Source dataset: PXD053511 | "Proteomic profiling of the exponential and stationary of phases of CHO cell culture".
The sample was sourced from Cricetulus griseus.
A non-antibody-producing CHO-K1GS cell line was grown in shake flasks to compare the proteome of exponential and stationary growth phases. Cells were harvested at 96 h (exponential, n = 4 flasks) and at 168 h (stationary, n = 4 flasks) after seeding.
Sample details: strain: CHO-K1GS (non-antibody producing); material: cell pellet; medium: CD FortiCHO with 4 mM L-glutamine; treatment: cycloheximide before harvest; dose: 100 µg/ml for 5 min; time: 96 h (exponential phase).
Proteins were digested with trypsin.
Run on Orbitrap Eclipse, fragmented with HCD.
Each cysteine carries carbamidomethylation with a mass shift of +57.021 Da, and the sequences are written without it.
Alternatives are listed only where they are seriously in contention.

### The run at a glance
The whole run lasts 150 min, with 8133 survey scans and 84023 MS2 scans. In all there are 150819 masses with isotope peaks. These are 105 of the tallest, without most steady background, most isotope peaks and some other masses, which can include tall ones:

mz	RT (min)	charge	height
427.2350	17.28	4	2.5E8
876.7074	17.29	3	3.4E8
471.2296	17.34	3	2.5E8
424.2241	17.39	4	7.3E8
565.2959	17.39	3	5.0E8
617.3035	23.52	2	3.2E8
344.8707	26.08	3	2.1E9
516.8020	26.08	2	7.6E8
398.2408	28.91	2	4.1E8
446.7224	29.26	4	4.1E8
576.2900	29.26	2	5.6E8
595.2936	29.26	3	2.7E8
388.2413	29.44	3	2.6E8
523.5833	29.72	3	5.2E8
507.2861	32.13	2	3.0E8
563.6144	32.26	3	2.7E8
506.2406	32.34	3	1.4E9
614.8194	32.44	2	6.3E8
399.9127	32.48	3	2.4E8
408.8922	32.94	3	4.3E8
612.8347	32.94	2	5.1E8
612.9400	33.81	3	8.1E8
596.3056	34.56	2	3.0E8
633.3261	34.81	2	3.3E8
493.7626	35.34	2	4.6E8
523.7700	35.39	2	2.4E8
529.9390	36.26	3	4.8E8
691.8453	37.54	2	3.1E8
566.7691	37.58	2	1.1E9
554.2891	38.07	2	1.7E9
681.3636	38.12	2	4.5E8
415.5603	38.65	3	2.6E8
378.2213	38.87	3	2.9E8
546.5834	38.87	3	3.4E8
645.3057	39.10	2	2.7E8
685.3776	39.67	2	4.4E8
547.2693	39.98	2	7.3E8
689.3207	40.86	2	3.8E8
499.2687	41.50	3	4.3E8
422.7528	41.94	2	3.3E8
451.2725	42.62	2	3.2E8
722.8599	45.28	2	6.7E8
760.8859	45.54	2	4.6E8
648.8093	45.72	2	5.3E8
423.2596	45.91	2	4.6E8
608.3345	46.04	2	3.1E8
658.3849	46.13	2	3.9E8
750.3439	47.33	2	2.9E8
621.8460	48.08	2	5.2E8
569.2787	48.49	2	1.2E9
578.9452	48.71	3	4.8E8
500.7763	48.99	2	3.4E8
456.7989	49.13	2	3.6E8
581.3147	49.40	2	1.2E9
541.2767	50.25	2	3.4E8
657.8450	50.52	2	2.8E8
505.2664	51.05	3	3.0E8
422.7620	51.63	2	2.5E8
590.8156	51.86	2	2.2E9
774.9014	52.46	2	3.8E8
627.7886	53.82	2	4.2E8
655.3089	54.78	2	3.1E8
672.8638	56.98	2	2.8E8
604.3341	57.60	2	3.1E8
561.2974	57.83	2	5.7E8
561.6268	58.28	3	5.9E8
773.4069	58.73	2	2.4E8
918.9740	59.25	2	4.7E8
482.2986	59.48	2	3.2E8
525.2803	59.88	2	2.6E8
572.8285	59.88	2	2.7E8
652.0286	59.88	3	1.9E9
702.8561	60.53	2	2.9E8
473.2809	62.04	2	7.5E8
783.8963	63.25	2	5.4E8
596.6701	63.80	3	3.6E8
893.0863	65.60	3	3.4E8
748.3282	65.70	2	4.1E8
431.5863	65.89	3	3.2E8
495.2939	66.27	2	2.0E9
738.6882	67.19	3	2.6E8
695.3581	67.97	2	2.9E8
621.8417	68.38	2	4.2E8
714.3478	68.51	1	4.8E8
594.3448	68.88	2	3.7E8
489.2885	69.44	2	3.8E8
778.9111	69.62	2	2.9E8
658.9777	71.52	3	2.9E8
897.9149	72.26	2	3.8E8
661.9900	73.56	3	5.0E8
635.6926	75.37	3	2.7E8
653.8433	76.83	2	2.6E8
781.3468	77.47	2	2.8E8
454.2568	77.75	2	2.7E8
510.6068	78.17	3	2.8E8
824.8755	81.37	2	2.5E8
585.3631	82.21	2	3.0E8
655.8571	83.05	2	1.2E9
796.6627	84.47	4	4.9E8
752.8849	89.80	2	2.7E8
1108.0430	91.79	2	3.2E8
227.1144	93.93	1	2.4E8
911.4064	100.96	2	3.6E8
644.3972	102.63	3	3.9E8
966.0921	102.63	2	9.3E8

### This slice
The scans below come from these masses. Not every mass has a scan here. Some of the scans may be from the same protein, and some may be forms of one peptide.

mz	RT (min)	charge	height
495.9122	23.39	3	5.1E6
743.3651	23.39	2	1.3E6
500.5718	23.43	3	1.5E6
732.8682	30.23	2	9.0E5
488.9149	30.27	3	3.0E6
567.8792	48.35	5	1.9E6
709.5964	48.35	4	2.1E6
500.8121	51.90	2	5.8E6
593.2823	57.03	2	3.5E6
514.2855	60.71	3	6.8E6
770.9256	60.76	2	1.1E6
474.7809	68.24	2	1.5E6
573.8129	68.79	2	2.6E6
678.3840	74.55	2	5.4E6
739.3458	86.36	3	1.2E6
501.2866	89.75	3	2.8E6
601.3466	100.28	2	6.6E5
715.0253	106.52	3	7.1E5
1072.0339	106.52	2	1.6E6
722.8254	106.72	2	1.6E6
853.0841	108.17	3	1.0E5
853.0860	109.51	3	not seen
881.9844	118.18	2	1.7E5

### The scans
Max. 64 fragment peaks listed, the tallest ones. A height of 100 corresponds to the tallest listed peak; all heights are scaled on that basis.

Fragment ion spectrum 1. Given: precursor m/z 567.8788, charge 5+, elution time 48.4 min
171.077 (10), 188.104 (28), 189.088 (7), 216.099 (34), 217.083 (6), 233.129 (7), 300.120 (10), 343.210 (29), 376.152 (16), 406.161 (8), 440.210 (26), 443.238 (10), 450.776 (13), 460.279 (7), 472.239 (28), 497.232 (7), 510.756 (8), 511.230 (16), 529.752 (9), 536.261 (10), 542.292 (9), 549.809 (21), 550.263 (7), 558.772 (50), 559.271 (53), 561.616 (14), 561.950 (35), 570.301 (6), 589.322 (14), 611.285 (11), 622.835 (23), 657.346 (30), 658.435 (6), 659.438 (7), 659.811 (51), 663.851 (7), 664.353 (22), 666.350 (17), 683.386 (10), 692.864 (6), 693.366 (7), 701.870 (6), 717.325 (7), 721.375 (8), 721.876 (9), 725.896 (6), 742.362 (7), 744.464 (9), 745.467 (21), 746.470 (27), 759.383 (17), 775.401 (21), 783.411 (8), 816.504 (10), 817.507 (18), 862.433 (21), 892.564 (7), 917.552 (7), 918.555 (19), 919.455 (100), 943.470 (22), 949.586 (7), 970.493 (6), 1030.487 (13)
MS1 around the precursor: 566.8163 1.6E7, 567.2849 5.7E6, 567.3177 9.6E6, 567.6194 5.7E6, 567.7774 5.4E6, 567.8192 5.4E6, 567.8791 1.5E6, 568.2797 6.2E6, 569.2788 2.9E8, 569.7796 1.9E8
Interpreted peaks: y3 343.210, y8 943.470, y8^2 472.239, y9^2 529.752, y10^2 611.285, y11^2 659.811, y11^3 440.210, y12^2 717.325, b11^2 622.835, b12^2 666.350, b13^2 701.870, b14^2 759.383, b12-H2O^2 657.346, b13-H2O^2 692.864, DPY internal 376.152, b13-H2O^2 M+1 693.366
Peptide: VMVHRPQGPELSADPYDPMEKDPAR
Confidence in the match: highly likely
Probably co-isolated: NTGSWEEALK (2+), giving b2 216.099, y4 460.279, y5 589.322, y6 775.401, y7 862.433, y8 919.455

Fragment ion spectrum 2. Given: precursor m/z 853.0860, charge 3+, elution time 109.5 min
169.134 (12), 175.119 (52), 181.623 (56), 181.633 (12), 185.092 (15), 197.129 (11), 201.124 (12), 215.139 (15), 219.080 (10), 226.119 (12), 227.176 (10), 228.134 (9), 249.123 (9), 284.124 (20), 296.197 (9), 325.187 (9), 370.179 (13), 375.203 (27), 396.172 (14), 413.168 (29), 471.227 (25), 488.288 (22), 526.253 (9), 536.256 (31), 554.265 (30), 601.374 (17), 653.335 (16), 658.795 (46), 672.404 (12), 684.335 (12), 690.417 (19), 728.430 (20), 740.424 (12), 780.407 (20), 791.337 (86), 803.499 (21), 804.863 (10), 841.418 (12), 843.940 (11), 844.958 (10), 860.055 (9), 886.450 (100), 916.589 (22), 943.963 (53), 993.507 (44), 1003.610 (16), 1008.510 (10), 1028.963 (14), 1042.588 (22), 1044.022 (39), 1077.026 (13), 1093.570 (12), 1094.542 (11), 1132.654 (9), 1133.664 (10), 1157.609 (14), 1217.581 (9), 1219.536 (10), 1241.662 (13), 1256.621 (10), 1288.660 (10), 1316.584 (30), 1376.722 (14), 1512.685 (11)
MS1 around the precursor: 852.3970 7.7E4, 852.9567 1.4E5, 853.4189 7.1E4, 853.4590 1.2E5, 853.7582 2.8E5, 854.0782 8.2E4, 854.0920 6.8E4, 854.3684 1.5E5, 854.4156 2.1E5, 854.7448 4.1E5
Interpreted peaks: y1 175.119, y6 791.337, y6^2 396.172, y10 1219.536, y11 1316.584, y11^2 658.795, y13 1512.685, y16^2 943.963, b2 249.123, b11 1241.662, b6-H2O 653.335, PGE internal 284.124, LNF internal 375.203, PGEE internal 413.168, LNFL internal 488.288, PGEEL internal 526.253, PPDLNF internal 684.335
Peptide: TFPPDLNFLPVPGEELPEECTR
Confidence in the match: highly likely

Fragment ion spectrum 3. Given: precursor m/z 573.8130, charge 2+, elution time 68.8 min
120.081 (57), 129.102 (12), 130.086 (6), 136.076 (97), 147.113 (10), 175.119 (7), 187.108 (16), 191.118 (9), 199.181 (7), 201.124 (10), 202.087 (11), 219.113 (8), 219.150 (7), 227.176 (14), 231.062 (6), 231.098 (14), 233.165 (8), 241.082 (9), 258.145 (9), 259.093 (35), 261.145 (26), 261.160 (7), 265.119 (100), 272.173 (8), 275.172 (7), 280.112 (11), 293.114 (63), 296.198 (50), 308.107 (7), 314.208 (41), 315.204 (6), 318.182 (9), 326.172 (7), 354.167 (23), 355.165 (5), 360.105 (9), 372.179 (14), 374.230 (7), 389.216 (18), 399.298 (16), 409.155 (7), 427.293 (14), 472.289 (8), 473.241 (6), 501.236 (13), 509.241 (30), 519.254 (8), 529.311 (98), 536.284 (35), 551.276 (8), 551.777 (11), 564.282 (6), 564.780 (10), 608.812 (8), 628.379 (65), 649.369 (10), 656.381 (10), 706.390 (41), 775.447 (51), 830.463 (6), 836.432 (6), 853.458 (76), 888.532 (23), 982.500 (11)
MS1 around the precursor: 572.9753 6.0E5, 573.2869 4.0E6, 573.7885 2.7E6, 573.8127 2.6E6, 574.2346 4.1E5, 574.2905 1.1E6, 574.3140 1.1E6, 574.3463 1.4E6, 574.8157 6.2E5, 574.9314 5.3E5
Interpreted peaks: y1 175.119, y2 272.173, y4 472.289, y5 529.311, y6 628.379, y7 775.447, y8 888.532, b2 259.093, b3 372.179, b2-H2O 241.082, b3-H2O 354.167, b4-H2O 501.236, a2 231.098, GSL internal 258.145, F immonium 120.081
Peptide: EELFVGSLPR
Confidence in the match: almost certain

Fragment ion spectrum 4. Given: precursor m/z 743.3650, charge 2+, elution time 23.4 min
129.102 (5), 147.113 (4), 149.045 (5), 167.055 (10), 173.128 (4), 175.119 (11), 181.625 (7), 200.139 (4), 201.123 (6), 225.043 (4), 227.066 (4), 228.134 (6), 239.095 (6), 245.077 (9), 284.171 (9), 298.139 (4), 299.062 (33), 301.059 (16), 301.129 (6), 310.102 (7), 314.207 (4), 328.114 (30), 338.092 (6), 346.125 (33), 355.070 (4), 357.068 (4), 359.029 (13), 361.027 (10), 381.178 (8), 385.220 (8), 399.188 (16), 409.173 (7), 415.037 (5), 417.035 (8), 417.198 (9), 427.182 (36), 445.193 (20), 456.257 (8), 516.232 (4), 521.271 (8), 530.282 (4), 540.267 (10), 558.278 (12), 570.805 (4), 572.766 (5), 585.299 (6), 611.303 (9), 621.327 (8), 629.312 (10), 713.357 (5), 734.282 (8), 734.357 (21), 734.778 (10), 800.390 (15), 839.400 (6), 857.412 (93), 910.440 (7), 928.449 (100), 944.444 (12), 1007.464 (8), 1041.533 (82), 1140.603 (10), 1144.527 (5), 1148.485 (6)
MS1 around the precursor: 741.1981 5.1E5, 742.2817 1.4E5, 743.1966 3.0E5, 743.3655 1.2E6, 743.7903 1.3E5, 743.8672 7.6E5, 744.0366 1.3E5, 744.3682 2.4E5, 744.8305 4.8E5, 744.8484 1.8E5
Interpreted peaks: y1 147.113, y2 284.171, y3 385.220, y4 456.257, y5 585.299, y6 713.357, y7 800.390, y8 857.412, y9 928.449, y10 1041.533, y10^2 521.271, y11 1140.603, y11^2 570.805, y12^2 621.327, b2 245.077, b3 346.125, b4 445.193, b5 558.278, b6 629.312, y1-H2O 129.102, y8-H2O 839.400, y9-H2O 910.440, b2-H2O 227.066, b3-H2O 328.114, b4-H2O 427.182, b5-H2O 540.267, b6-H2O 611.303, a4 417.198, a5 530.282, p-H2O^2 734.357, TV-CO internal 173.128, TV internal 201.123, TVL internal 314.207
Peptide: EDTVLAGSQEATHK
Confidence in the match: almost certain

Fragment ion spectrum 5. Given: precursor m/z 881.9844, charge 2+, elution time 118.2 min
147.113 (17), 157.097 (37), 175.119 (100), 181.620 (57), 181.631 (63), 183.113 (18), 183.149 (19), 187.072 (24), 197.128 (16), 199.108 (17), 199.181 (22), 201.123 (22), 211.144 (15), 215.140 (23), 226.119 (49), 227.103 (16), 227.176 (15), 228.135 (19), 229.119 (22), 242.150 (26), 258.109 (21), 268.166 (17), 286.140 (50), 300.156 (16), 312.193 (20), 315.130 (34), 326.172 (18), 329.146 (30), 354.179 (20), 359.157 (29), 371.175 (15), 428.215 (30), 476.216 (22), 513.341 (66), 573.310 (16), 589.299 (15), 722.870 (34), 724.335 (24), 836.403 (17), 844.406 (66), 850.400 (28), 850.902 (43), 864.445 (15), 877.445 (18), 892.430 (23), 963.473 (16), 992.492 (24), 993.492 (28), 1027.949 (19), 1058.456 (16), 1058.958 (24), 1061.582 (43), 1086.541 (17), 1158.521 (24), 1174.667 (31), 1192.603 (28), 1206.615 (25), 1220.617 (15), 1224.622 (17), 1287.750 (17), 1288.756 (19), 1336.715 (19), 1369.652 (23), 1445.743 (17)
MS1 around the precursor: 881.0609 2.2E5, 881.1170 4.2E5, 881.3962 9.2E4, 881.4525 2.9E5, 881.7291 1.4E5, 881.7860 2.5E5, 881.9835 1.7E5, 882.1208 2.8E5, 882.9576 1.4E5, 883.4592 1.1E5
Interpreted peaks: y1 147.113, y5 513.341, y9 1061.582, y10 1174.667, y11 1287.750, b2 187.072, b3 258.109, b4 329.146, b5 476.216, b6 589.299, y11 M+1 1288.756
Peptide: DAAAFLLFCQIPGLVK
Confidence in the match: almost certain

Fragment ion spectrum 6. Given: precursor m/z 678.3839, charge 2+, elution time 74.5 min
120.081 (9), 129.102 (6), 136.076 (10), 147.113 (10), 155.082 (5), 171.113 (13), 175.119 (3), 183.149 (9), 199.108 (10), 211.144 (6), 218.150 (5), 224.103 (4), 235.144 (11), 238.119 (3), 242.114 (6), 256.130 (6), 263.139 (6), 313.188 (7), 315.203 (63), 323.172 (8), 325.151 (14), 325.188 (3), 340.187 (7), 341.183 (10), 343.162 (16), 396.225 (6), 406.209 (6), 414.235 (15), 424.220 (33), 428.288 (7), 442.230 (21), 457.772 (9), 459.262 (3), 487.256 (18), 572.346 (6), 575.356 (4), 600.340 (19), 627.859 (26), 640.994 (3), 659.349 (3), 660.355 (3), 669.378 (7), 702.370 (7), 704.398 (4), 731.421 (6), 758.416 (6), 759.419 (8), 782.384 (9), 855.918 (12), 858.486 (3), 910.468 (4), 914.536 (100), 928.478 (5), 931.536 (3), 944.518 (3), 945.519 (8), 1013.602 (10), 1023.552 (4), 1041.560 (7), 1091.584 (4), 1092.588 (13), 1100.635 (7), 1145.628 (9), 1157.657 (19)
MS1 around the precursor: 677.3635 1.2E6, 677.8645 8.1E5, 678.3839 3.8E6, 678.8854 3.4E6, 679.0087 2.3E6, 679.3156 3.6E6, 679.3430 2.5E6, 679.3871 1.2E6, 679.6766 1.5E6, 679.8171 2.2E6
Interpreted peaks: y1 147.113, y2 218.150, y3 315.203, y4 428.288, y5 575.356, y6 704.398, y8 914.536, y8^2 457.772, y9 1013.602, y10 1100.635, y11 1157.657, y12^2 627.859, b2 199.108, b3 256.130, b4 343.162, b5 442.230, b9 928.478, b10 1041.560, y1-H2O 129.102, b3-H2O 238.119, b4-H2O 325.151, b5-H2O 424.220, b9-H2O 910.468, b10-H2O 1023.552, a2 171.113, a5 414.235, p-H2O^2 669.378, PG internal 155.082, PL-CO internal 183.149, PL internal 211.144, PGS-H2O internal 224.103, PGS internal 242.114, PLE internal 340.187, PGSV internal 341.183, PLEF internal 487.256, PLEFI internal 600.340, F immonium 120.081
Peptide: TPGSVPLEFIPAK
Confidence in the match: almost certain
Probably co-isolated: YVFSVVENLQR (2+), giving y1 175.119, b2 263.139, y5 659.349, y6 758.416, y8 944.518, y9 1091.584

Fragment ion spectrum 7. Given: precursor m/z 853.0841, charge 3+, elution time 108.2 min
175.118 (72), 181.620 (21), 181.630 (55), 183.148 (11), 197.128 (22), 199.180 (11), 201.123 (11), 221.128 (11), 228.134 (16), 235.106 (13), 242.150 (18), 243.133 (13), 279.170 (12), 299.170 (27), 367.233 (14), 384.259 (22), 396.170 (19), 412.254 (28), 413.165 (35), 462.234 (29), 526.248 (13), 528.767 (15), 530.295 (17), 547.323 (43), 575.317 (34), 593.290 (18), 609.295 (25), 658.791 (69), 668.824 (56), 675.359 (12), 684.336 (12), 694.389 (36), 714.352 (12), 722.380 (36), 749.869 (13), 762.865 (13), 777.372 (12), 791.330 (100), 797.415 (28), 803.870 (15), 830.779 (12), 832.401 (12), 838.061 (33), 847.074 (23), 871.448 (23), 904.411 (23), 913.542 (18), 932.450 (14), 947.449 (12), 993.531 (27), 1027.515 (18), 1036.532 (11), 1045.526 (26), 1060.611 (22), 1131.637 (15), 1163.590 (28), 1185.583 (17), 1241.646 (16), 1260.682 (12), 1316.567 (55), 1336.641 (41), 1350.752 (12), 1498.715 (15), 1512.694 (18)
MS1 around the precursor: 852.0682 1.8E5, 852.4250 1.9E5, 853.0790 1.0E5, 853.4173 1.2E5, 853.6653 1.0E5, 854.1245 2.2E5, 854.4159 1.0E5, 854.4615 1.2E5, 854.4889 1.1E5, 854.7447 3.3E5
Same precursor as scan 2. Shared peaks include scan 2's b11, y1, y6, y6^2, y11, y11^2 and y13.
Interpreted peaks: y1 175.118, y6 791.330, y6^2 396.170, y7 904.411, y11 1316.567, y11^2 658.791, y13 1512.694, b8 932.450, b9 1045.526, b11 1241.646, b9-H2O 1027.515, a2 221.128, p-H2O^3 847.074, PGEE internal 413.165, PGEEL internal 526.248, PPDLNF internal 684.336
Peptide: TFPPDLNFLPVPGEELPEECTR
Confidence in the match: highly likely

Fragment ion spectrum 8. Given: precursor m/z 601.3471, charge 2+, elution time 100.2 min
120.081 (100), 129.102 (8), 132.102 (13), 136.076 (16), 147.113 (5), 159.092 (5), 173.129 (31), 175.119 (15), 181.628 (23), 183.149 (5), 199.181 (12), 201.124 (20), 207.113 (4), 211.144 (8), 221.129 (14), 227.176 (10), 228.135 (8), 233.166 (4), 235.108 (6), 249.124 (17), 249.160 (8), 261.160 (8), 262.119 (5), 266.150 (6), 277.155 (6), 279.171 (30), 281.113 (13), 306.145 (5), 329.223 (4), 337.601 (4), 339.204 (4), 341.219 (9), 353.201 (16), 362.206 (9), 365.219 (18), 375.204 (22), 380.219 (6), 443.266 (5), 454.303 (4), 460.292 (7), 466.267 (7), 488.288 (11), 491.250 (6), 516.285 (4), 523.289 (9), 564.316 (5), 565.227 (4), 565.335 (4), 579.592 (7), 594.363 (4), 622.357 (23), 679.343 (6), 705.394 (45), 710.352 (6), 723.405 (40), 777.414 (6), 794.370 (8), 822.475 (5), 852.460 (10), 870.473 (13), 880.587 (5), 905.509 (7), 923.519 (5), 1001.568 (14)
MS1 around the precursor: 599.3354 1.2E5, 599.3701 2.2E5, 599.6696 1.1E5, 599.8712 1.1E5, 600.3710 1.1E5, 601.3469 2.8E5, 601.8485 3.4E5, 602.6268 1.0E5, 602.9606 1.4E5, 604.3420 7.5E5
Interpreted peaks: none made
Peptide: unassigned

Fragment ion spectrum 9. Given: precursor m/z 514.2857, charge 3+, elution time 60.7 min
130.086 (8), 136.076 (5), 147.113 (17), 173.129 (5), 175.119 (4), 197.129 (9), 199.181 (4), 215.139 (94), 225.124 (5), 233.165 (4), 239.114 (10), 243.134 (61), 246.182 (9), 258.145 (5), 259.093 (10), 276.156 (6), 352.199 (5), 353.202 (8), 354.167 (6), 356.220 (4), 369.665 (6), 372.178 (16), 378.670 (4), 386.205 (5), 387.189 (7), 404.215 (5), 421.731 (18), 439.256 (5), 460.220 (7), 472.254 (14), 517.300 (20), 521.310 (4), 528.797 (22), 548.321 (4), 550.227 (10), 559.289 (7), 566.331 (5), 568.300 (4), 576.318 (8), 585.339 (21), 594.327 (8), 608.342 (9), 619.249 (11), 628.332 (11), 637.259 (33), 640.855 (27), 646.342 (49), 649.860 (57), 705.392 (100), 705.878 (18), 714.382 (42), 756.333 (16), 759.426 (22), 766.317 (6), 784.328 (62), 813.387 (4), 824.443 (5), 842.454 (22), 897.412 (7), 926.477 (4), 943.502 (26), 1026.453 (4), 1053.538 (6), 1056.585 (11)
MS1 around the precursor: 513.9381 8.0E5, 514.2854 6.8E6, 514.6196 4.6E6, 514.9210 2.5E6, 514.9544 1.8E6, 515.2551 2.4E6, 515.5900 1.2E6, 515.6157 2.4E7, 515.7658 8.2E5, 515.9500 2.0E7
Interpreted peaks: y1 147.113, y2 246.182, y4 521.310, y5 608.342, y6 705.392, y6^2 353.202, y7 842.454, y7^2 421.731, y8 943.502, y8^2 472.254, y9 1056.585, y9^2 528.797, y10^2 585.339, y11^2 649.860, y12^2 714.382, b2 243.134, b3 372.178, y1-NH3 130.086, y7-H2O 824.443, y8-NH3 926.477, y11-H2O^2 640.855, b2-H2O 225.124, b3-H2O 354.167, a2 215.139, TH internal 239.114, EE internal 259.093, LTH internal 352.199, ELL internal 356.220, PSFQ internal 460.220, PSFQV internal 559.289
Peptide: LEELLTHPSFQVK
Confidence in the match: almost certain
Probably co-isolated: DRYDSFIELQEK (3+), giving y2 276.156, y3 404.215, y4 517.300, b4 550.227, b5 637.259, y5 646.342, y6 759.426, b6 784.328, b7 897.412, b8 1026.453

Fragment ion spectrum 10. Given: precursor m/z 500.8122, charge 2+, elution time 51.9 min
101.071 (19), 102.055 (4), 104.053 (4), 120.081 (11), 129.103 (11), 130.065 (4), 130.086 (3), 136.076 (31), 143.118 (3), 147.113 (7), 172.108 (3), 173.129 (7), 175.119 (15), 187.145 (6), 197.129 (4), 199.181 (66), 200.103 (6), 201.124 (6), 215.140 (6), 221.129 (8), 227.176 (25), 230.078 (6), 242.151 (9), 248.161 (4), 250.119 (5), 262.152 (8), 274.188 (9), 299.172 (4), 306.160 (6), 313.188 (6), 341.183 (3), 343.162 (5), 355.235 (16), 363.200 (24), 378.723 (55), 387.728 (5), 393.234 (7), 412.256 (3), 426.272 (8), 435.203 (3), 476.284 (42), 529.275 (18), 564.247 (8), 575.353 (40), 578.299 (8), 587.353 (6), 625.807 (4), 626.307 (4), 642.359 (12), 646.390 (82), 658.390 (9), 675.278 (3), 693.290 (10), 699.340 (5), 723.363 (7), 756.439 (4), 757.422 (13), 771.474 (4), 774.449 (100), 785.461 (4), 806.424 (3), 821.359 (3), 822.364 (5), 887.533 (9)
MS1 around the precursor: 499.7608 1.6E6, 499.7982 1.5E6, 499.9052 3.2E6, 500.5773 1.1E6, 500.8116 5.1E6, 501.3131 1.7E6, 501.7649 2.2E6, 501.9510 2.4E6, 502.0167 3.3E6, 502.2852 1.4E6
Interpreted peaks: y1 175.119, y2 262.152, y3 363.200, y4 476.284, y5 575.353, y6 646.390, y7 774.449, y7^2 387.728, y8 887.533, b2 227.176, b3 355.235, b4 426.272, y7-H2O 756.439, y7-NH3 757.422, y7-H2O^2 378.723, a2 199.181, QA-CO internal 172.108, LT-CO internal 187.145, LT-H2O internal 197.129, QA internal 200.103, LT internal 215.140, LQ internal 242.151, QAV internal 299.172, LQA internal 313.188, LQAV internal 412.256, Q immonium 101.071
Peptide: LLQAVLTSR
Confidence in the match: almost certain
Probably co-isolated: SRLGDLYEEEMR (3+), giving y2 306.160, y3 435.203, b5 529.275, y4 564.247, b6 642.359, y5 693.290

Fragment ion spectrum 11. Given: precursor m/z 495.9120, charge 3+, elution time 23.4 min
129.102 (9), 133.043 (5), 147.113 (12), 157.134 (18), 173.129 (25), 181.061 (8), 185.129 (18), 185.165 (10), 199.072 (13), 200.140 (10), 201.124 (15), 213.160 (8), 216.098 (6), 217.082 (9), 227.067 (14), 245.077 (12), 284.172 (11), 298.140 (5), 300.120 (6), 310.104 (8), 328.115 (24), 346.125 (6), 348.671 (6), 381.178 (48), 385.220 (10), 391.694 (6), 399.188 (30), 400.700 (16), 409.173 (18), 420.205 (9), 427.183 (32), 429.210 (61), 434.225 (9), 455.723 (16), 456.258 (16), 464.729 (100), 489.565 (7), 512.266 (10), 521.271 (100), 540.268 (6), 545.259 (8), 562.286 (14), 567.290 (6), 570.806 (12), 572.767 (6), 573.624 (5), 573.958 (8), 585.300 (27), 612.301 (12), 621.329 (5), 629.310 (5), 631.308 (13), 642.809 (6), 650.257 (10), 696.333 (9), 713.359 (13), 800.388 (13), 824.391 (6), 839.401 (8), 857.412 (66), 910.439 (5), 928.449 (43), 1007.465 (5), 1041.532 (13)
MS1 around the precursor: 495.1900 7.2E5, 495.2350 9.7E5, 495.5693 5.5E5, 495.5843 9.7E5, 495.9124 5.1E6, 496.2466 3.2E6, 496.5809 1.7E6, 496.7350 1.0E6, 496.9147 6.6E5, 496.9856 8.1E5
The same neutral mass as scan 4, at another charge and at about the same time. The peaks in common include that scan's y6, y7, y8, y9, y10, y10^2, y11^2 and y12^2.
Interpreted peaks: y1 147.113, y2 284.172, y3 385.220, y4 456.258, y5 585.300, y6 713.359, y7 800.388, y7^2 400.700, y8 857.412, y8^2 429.210, y9 928.449, y9^2 464.729, y10 1041.532, y10^2 521.271, y11^2 570.806, y12^2 621.329, b2 245.077, b3 346.125, b6 629.310, y1-H2O 129.102, y5-H2O 567.290, y6-NH3 696.333, y6-NH3^2 348.671, y7-H2O^2 391.694, y8-H2O 839.401, y8-H2O^2 420.205, y9-H2O 910.439, y9-H2O^2 455.723, y10-H2O^2 512.266, y11-NH3^2 562.286, b2-H2O 227.067, b3-H2O 328.115, b4-H2O 427.183, b5-H2O 540.268, a2 217.082, LA-CO internal 157.134, TV-CO internal 173.129, LA internal 185.129, VL-CO internal 185.165, TV internal 201.124, VL internal 213.160, SQ internal 216.098
Peptide: EDTVLAGSQEATHK
Confidence in the match: almost certain

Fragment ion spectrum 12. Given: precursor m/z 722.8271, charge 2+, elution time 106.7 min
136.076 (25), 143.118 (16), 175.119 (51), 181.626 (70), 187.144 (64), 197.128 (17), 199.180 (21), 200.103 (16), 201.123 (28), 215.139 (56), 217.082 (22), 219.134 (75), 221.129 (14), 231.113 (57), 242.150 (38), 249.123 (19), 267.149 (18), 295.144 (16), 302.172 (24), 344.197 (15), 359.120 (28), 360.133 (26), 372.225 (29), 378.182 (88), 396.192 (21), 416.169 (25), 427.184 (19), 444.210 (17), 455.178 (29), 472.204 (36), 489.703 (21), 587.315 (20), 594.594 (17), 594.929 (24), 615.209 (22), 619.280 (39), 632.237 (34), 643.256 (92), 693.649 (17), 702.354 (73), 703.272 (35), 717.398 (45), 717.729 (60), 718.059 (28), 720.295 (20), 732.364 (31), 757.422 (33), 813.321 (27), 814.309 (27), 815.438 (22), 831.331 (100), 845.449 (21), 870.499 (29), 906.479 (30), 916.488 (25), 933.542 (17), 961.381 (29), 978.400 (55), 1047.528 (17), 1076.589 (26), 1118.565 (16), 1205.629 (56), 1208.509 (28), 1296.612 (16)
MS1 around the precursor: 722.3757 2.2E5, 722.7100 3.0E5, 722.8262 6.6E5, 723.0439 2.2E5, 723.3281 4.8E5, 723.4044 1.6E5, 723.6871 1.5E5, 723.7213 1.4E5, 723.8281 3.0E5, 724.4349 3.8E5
Interpreted peaks: y2 219.134, b3 359.120, b4 472.204, b5 632.237, b6 703.272, b7 831.331, b8 978.400, y2-H2O 201.123, y3-H2O 302.172, b4-NH3 455.178, b5-NH3 615.209, b7-H2O 813.321, b7-NH3 814.309, b8-NH3 961.381, b10-H2O 1208.509, a4 444.210, CAQ internal 360.133, FFT-H2O internal 378.182, FFT internal 396.192
Peptide: QDDLCAQFFTLS
Confidence in the match: almost certain

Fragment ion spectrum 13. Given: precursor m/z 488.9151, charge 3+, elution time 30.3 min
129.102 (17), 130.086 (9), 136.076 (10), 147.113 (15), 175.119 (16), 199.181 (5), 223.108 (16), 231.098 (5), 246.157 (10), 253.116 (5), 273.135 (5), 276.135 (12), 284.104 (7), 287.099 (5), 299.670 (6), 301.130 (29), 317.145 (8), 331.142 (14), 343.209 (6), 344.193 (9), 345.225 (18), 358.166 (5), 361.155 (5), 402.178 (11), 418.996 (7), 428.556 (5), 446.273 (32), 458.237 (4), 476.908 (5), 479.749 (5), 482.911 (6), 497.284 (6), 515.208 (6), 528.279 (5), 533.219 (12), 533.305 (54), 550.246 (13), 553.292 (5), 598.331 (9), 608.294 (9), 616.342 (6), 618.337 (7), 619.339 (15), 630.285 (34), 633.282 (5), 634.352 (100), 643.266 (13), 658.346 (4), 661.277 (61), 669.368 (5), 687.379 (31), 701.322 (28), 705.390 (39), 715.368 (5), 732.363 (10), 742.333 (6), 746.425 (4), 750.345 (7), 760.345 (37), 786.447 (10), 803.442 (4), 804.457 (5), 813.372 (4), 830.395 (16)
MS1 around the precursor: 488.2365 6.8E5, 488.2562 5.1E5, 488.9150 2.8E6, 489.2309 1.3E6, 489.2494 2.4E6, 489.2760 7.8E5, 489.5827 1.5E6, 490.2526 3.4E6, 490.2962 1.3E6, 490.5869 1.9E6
Interpreted peaks: y1 175.119, y2 246.157, y3 345.225, y4 446.273, y5 533.305, y6 634.352, y7 705.390, y8 804.457, b2 301.130, b3 402.178, b4 533.219, b5 661.277, b5^2 331.142, b6 760.345, y6-H2O 616.342, y7-H2O 687.379, y7-H2O^2 344.193, y8-H2O 786.447, b4-H2O 515.208, b5-H2O 643.266, b6-H2O 742.333, b7-H2O 813.372, a2 273.135, a5 633.282, p-H2O^3 482.911, TMQ internal 361.155, Y immonium 136.076
Peptide: YHTMQVATSTVAR
Confidence in the match: almost certain

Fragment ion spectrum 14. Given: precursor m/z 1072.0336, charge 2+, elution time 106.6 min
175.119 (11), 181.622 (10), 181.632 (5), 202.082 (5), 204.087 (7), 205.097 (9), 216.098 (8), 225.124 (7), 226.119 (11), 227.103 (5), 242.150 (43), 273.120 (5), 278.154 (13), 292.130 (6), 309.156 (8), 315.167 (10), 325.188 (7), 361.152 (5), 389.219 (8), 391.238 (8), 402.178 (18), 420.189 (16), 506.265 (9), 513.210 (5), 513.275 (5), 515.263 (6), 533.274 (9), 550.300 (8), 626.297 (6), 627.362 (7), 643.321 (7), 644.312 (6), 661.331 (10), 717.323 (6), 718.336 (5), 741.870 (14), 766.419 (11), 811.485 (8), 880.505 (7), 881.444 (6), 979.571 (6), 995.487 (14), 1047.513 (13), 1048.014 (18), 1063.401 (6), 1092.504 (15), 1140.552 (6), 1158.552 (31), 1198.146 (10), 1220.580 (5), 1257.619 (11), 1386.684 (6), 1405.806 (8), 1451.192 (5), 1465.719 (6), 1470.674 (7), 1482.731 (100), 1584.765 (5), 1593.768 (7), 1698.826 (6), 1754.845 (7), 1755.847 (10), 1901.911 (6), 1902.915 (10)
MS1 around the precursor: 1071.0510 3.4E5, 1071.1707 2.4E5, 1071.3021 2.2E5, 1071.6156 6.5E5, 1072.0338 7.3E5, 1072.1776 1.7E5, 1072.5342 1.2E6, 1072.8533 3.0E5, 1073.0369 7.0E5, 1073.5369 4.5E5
Interpreted peaks: y2 278.154, y3 391.238, y4 506.265, y6 766.419, y7 881.444, y8 995.487, y9 1158.552, y10 1257.619, y12 1482.731, y12^2 741.870, y15 1754.845, y16 1901.911, b2 242.150, b3 389.219, b5 533.274, b6 661.331, y9-H2O 1140.552, y13-NH3 1593.768, b2-NH3 225.124, b5-H2O 515.263, b6-H2O 643.321, b6-NH3 644.312, FG internal 205.097, SQ internal 216.098, QP internal 226.119, GSQ internal 273.120, FGS internal 292.130, PQV internal 325.188, QFGS internal 420.189, PQVYND internal 717.323, y15 M+1 1755.847, y16 M+1 1902.915
Peptide: LQFGSQPQVYNDFLDIMK
Confidence in the match: almost certain

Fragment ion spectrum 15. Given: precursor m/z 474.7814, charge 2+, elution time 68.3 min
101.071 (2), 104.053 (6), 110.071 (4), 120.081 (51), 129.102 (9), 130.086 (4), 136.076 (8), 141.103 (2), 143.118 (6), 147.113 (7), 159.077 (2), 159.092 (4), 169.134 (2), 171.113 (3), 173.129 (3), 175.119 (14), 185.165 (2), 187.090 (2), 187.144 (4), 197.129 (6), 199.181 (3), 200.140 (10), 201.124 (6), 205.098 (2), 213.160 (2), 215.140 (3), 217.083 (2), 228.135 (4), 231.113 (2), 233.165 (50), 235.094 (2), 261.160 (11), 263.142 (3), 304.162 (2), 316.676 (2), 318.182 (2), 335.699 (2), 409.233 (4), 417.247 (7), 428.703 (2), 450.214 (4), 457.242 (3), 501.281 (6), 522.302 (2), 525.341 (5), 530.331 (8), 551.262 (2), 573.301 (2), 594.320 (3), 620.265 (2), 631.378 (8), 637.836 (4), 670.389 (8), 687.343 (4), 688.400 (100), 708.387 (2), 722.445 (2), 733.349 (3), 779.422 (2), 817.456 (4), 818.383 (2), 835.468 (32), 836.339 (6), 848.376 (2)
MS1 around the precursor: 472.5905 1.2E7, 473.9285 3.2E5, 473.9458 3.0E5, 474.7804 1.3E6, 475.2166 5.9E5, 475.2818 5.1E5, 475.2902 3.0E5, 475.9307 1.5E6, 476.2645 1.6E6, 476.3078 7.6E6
Interpreted peaks: y1 175.119, y2 304.162, y3 417.247, y4 530.331, y5 631.378, y6 688.400, y7 835.468, b2 261.160, b3 318.182, y6-H2O 670.389, y6-H2O^2 335.699, y7-H2O 817.456, y7-H2O^2 409.233, a2 233.165, GT internal 159.077, TL-CO internal 187.144, TL-H2O internal 197.129, FG internal 205.098, TL internal 215.140, F immonium 120.081
Peptide: LFGTLLER
Confidence in the match: almost certain

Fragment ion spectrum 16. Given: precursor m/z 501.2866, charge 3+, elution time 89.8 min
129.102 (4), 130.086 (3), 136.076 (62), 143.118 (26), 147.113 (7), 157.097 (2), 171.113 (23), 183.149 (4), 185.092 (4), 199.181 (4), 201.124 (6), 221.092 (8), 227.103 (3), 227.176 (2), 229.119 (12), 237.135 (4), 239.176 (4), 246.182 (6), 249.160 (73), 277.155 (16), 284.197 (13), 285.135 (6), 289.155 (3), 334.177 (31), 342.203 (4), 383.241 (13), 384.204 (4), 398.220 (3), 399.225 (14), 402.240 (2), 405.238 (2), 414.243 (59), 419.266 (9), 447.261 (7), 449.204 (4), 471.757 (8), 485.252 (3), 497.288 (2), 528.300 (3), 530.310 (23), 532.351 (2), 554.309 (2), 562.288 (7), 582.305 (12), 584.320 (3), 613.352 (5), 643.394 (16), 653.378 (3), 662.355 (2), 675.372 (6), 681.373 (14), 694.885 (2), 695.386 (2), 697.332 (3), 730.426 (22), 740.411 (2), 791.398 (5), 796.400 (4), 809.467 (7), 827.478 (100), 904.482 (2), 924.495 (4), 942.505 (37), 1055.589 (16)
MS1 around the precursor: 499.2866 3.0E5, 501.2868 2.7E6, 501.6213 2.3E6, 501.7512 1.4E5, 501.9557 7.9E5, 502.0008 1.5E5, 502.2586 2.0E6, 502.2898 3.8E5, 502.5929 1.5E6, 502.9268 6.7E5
Interpreted peaks: y1 147.113, y2 246.182, y3 383.241, y4 530.310, y5 643.394, y6 730.426, y7 827.478, y7^2 414.243, y8 942.505, y8^2 471.757, y9 1055.589, y9^2 528.300, y11^2 613.352, y12^2 694.885, b2 277.155, b3 334.177, b4 447.261, b6 675.372, y1-H2O 129.102, y1-NH3 130.086, y7-H2O 809.467, y7-H2O^2 405.238, y8-H2O 924.495, a2 249.160, a4 419.266, GL-CO internal 143.118, PS-CO internal 157.097, GL internal 171.113, PS internal 185.092, LL-CO internal 199.181, SI internal 201.124, YG internal 221.092, LL internal 227.176, LD internal 229.119, HV internal 237.135, GLL internal 284.197, FH internal 285.135, LLD internal 342.203, FHV internal 384.204, IFH internal 398.220, GLLD internal 399.225, SIFH internal 485.252, IFHV internal 497.288, PSIFH internal 582.305, PSIFHV internal 681.373, Y immonium 136.076, y12^2 M+1 695.386
Peptide: LYGLLDPSIFHVK
Confidence in the match: almost certain

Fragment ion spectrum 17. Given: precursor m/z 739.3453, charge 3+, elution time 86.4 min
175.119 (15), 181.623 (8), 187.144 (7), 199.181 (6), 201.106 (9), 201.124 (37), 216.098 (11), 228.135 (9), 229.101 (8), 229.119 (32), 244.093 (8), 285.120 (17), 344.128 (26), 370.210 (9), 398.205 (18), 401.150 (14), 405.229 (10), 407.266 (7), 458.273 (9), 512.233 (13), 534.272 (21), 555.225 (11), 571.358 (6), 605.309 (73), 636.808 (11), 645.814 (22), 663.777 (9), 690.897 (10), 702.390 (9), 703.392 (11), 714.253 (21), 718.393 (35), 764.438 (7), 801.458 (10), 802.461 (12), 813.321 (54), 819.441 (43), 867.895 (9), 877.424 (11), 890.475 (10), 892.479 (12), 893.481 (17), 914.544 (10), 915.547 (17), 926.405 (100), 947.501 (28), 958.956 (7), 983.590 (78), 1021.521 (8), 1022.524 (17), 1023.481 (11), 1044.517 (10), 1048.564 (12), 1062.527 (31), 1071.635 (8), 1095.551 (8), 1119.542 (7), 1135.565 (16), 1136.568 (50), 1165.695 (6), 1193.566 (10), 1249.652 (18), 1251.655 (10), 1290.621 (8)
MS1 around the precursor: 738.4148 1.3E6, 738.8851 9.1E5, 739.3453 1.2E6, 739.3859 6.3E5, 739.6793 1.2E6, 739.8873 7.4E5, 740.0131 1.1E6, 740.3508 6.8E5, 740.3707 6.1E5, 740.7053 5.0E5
Interpreted peaks: y1 175.119, y3 405.229, y4 534.272, y5 605.309, y6 718.393, y7 819.441, y8 890.475, y9 947.501, y10 1062.527, y11 1193.566, y12 1290.621, y12^2 645.814, b6 714.253, b7 813.321, b8 926.405, b9^2 512.233, b12^2 663.777, y10-H2O 1044.517, y12-H2O^2 636.808, PM-CO internal 201.106, EV-CO internal 201.124, PM internal 229.101, EV internal 229.119, DGA internal 244.093, PMD internal 344.128, PMDG internal 401.150
Peptide: DCTEHAVLPMDGATLAEVMR
Confidence in the match: almost certain

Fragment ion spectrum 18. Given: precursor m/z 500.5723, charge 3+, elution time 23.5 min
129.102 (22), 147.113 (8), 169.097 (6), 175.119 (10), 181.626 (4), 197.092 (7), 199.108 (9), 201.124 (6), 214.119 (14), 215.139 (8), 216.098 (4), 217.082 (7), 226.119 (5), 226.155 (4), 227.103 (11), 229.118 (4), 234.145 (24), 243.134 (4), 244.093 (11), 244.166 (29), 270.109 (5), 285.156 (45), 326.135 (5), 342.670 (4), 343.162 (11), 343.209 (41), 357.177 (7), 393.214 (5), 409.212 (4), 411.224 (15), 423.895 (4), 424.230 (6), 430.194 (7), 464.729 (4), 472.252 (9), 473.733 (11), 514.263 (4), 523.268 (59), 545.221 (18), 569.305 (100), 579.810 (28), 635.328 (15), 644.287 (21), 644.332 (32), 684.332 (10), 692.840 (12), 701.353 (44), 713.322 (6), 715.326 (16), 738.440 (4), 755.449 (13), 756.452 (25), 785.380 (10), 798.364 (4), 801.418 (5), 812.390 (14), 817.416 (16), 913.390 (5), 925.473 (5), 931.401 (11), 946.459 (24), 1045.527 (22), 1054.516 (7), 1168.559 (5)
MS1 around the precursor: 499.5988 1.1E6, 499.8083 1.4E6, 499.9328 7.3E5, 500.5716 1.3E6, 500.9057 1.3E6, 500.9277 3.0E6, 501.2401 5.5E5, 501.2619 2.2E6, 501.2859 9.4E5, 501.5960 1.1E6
Interpreted peaks: y1 175.119, y3 343.209, y4 472.252, y5 569.305, y5^2 285.156, y6 684.332, y6^2 342.670, y7 785.380, y13^2 692.840, b4 430.194, b5 545.221, b6 644.287, b7 715.326, b9 931.401, b2-H2O 226.119, b2-NH3 227.103, b8-H2O 798.364, b9-H2O 913.390
Peptide: DKADDVATDPEPAR
Confidence in the match: almost certain
Probably co-isolated: VNEIVETNRPDSK (3+), giving y1 147.113, b2 214.119, y2 234.145, b3 343.162, y7 817.416, y8 946.459, y9 1045.527

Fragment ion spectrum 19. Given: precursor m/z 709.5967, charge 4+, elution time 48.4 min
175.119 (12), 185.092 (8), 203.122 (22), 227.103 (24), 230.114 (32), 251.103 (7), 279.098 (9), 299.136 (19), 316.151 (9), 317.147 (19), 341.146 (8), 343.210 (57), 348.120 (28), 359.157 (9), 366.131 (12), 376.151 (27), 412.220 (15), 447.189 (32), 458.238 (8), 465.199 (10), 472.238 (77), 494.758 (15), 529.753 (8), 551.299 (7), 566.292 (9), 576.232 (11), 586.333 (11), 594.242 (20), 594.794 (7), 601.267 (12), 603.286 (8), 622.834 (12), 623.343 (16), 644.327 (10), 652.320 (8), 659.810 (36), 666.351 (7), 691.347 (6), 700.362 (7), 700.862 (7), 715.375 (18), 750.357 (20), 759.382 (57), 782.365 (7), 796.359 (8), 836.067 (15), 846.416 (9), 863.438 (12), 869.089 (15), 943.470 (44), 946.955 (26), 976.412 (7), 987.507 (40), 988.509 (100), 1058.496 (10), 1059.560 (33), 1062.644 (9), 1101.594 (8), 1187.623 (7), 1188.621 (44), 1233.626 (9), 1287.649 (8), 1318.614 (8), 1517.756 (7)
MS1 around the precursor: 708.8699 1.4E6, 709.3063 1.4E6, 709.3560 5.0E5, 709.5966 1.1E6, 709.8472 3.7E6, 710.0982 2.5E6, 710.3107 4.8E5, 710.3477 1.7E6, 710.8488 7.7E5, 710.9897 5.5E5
The same neutral mass as scan 1, in a different charge state and at about the same time. The peaks in common include that scan's b11^2, b12^2, b14^2, y3, y8, y8^2, y9^2 and y11^2.
Interpreted peaks: y1 175.119, y3 343.210, y4 458.238, y5 586.333, y6 715.375, y7 846.416, y8 943.470, y8^2 472.238, y9 1058.496, y9^2 529.753, y11 1318.614, y11^2 659.810, y14^2 796.359, y22^3 836.067, y23^3 869.089, b5 623.343, b10^2 566.292, b11^2 622.834, b12^2 666.351, b14 1517.756, b14^2 759.382, b17^2 946.955, a2 203.122, PE internal 227.103, YD-CO internal 251.103, YD internal 279.098, DPY internal 376.151, KDPA internal 412.220, ADPY internal 447.189, PMEKD internal 601.267
Peptide: VMVHRPQGPELSADPYDPMEKDPAR
Confidence in the match: almost certain

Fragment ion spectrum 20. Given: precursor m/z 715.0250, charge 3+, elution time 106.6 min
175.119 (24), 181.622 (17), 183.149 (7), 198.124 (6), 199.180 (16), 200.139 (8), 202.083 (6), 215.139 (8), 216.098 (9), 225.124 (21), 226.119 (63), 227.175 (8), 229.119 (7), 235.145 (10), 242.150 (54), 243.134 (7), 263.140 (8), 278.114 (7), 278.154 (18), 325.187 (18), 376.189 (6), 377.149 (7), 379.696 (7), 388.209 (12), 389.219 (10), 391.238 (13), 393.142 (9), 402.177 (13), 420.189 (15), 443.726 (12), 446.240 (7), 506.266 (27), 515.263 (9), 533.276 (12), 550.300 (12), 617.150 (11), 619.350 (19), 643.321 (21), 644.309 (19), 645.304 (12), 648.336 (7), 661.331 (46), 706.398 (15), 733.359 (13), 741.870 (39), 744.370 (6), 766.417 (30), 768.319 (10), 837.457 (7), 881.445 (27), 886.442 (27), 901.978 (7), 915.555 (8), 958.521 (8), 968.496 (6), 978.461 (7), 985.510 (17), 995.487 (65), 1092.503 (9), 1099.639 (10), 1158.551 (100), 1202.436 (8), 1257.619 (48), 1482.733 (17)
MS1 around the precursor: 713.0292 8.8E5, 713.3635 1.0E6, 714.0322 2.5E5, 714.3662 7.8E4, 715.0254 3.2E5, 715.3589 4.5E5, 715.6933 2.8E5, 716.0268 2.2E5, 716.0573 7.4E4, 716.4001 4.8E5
The same neutral mass as scan 14, at another charge and at about the same time. The peaks in common include scan 14's y4, y6, y7, y8, y9, y10, y12 and y12^2.
Interpreted peaks: y2 278.154, y3 391.238, y4 506.266, y5 619.350, y6 766.417, y7 881.445, y8 995.487, y9 1158.551, y10 1257.619, y12 1482.733, y12^2 741.870, b2 242.150, b3 389.219, b4 446.240, b5 533.276, b6 661.331, b8 886.442, b9 985.510, y8-NH3 978.461, y12-NH3^2 733.359, b2-NH3 225.124, b5-H2O 515.263, b6-H2O 643.321, b6-NH3 644.309, QP-CO internal 198.124, SQ internal 216.098, QP internal 226.119, LD internal 229.119, VY-CO internal 235.145, VY internal 263.140, YN internal 278.114, PQV internal 325.187, DFL internal 376.189, NDF internal 377.149, YND internal 393.142, QFGS internal 420.189
Peptide: LQFGSQPQVYNDFLDIMK
Confidence in the match: almost certain

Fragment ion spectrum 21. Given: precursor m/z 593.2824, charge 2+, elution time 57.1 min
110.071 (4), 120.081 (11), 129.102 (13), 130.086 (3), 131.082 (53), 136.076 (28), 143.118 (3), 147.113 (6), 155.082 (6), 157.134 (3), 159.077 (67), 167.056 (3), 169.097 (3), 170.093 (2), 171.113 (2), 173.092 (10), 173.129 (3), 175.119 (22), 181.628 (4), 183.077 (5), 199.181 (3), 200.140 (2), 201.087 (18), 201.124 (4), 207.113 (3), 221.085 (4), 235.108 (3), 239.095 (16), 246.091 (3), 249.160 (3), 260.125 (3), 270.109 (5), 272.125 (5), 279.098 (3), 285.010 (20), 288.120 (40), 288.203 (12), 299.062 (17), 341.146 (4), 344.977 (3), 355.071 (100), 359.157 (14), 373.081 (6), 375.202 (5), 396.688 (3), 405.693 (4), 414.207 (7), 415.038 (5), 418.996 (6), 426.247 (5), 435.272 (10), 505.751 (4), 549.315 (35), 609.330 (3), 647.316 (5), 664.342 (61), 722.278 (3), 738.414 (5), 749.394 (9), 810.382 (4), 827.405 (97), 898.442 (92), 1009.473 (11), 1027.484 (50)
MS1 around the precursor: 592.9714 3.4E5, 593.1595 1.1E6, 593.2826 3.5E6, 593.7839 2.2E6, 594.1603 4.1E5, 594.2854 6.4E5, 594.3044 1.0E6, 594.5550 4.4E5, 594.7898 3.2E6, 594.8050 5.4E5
Interpreted peaks: y1 175.119, y2 288.203, y3 435.272, y4 549.315, y5 664.342, y6 827.405, y6^2 414.207, y7 898.442, y8 1027.484, b2 159.077, b3 288.120, b4 359.157, y5-NH3 647.316, y6-NH3 810.382, y6-NH3^2 405.693, y8-H2O 1009.473, b3-H2O 270.109, b4-H2O 341.146, a2 131.082, a3 260.125, AE-CO internal 173.092, AE-H2O internal 183.077, AE internal 201.087, AY-CO internal 207.113, AY internal 235.108, AEA internal 272.125, YD internal 279.098, NFL internal 375.202, F immonium 120.081, Y immonium 136.076
Peptide: SAEAYDNFLR
Confidence in the match: almost certain

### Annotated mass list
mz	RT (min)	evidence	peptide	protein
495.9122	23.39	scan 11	EDTVLAGSQEATHK	Noc4l
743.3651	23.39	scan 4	EDTVLAGSQEATHK	Noc4l
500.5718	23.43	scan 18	DKADDVATDPEPAR	Cluh
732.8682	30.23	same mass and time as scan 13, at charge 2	YHTMQVATSTVAR	Noc4l
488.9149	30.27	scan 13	YHTMQVATSTVAR	Noc4l
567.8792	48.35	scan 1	VMVHRPQGPELSADPYDPMEKDPAR	Noc4l
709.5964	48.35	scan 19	VMVHRPQGPELSADPYDPMEKDPAR	Noc4l
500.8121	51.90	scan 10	LLQAVLTSR	Noc4l
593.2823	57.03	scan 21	SAEAYDNFLR	Sin3a
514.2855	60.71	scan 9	LEELLTHPSFQVK	Noc4l
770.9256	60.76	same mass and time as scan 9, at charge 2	LEELLTHPSFQVK	Noc4l
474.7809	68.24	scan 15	LFGTLLER	Noc4l
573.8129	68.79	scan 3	EELFVGSLPR	Noc4l
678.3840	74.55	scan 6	TPGSVPLEFIPAK	Noc4l
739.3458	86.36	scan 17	DCTEHAVLPMDGATLAEVMR	Cluh
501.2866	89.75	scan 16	LYGLLDPSIFHVK	Noc4l
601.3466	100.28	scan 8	unknown	-
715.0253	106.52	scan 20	LQFGSQPQVYNDFLDIMK	Sin3a
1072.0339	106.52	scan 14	LQFGSQPQVYNDFLDIMK	Sin3a
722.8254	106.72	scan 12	QDDLCAQFFTLS	Noc4l
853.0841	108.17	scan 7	TFPPDLNFLPVPGEELPEECTR	Cluh
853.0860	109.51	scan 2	TFPPDLNFLPVPGEELPEECTR	Cluh
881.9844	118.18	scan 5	DAAAFLLFCQIPGLVK	a variant or close relative of Cluh

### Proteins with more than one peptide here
- Scans 1, 3, 4, 6, 9, 10, 11, 12, 13, 15, 16 and 19: 10 peptides of NOC4 like (Noc4l, A0A8C2QD60). These scans cover residues 17-25, 56-87, 103-115, 182-194, 330-342, 403-427, 487-499 and 505-516 of its 516 residues.
- Scans 2, 5, 7, 17 and 18: 4 peptides of Clustered mitochondria protein homolog (Cluh, A0A9J7GCB7) or of its close relatives.
- Scans 14, 20 and 21: 2 peptides of Paired amphipathic helix protein Sin3a (Sin3a, G3H0F0). These scans cover residues 135-152 and 477-486 of its 1274 residues.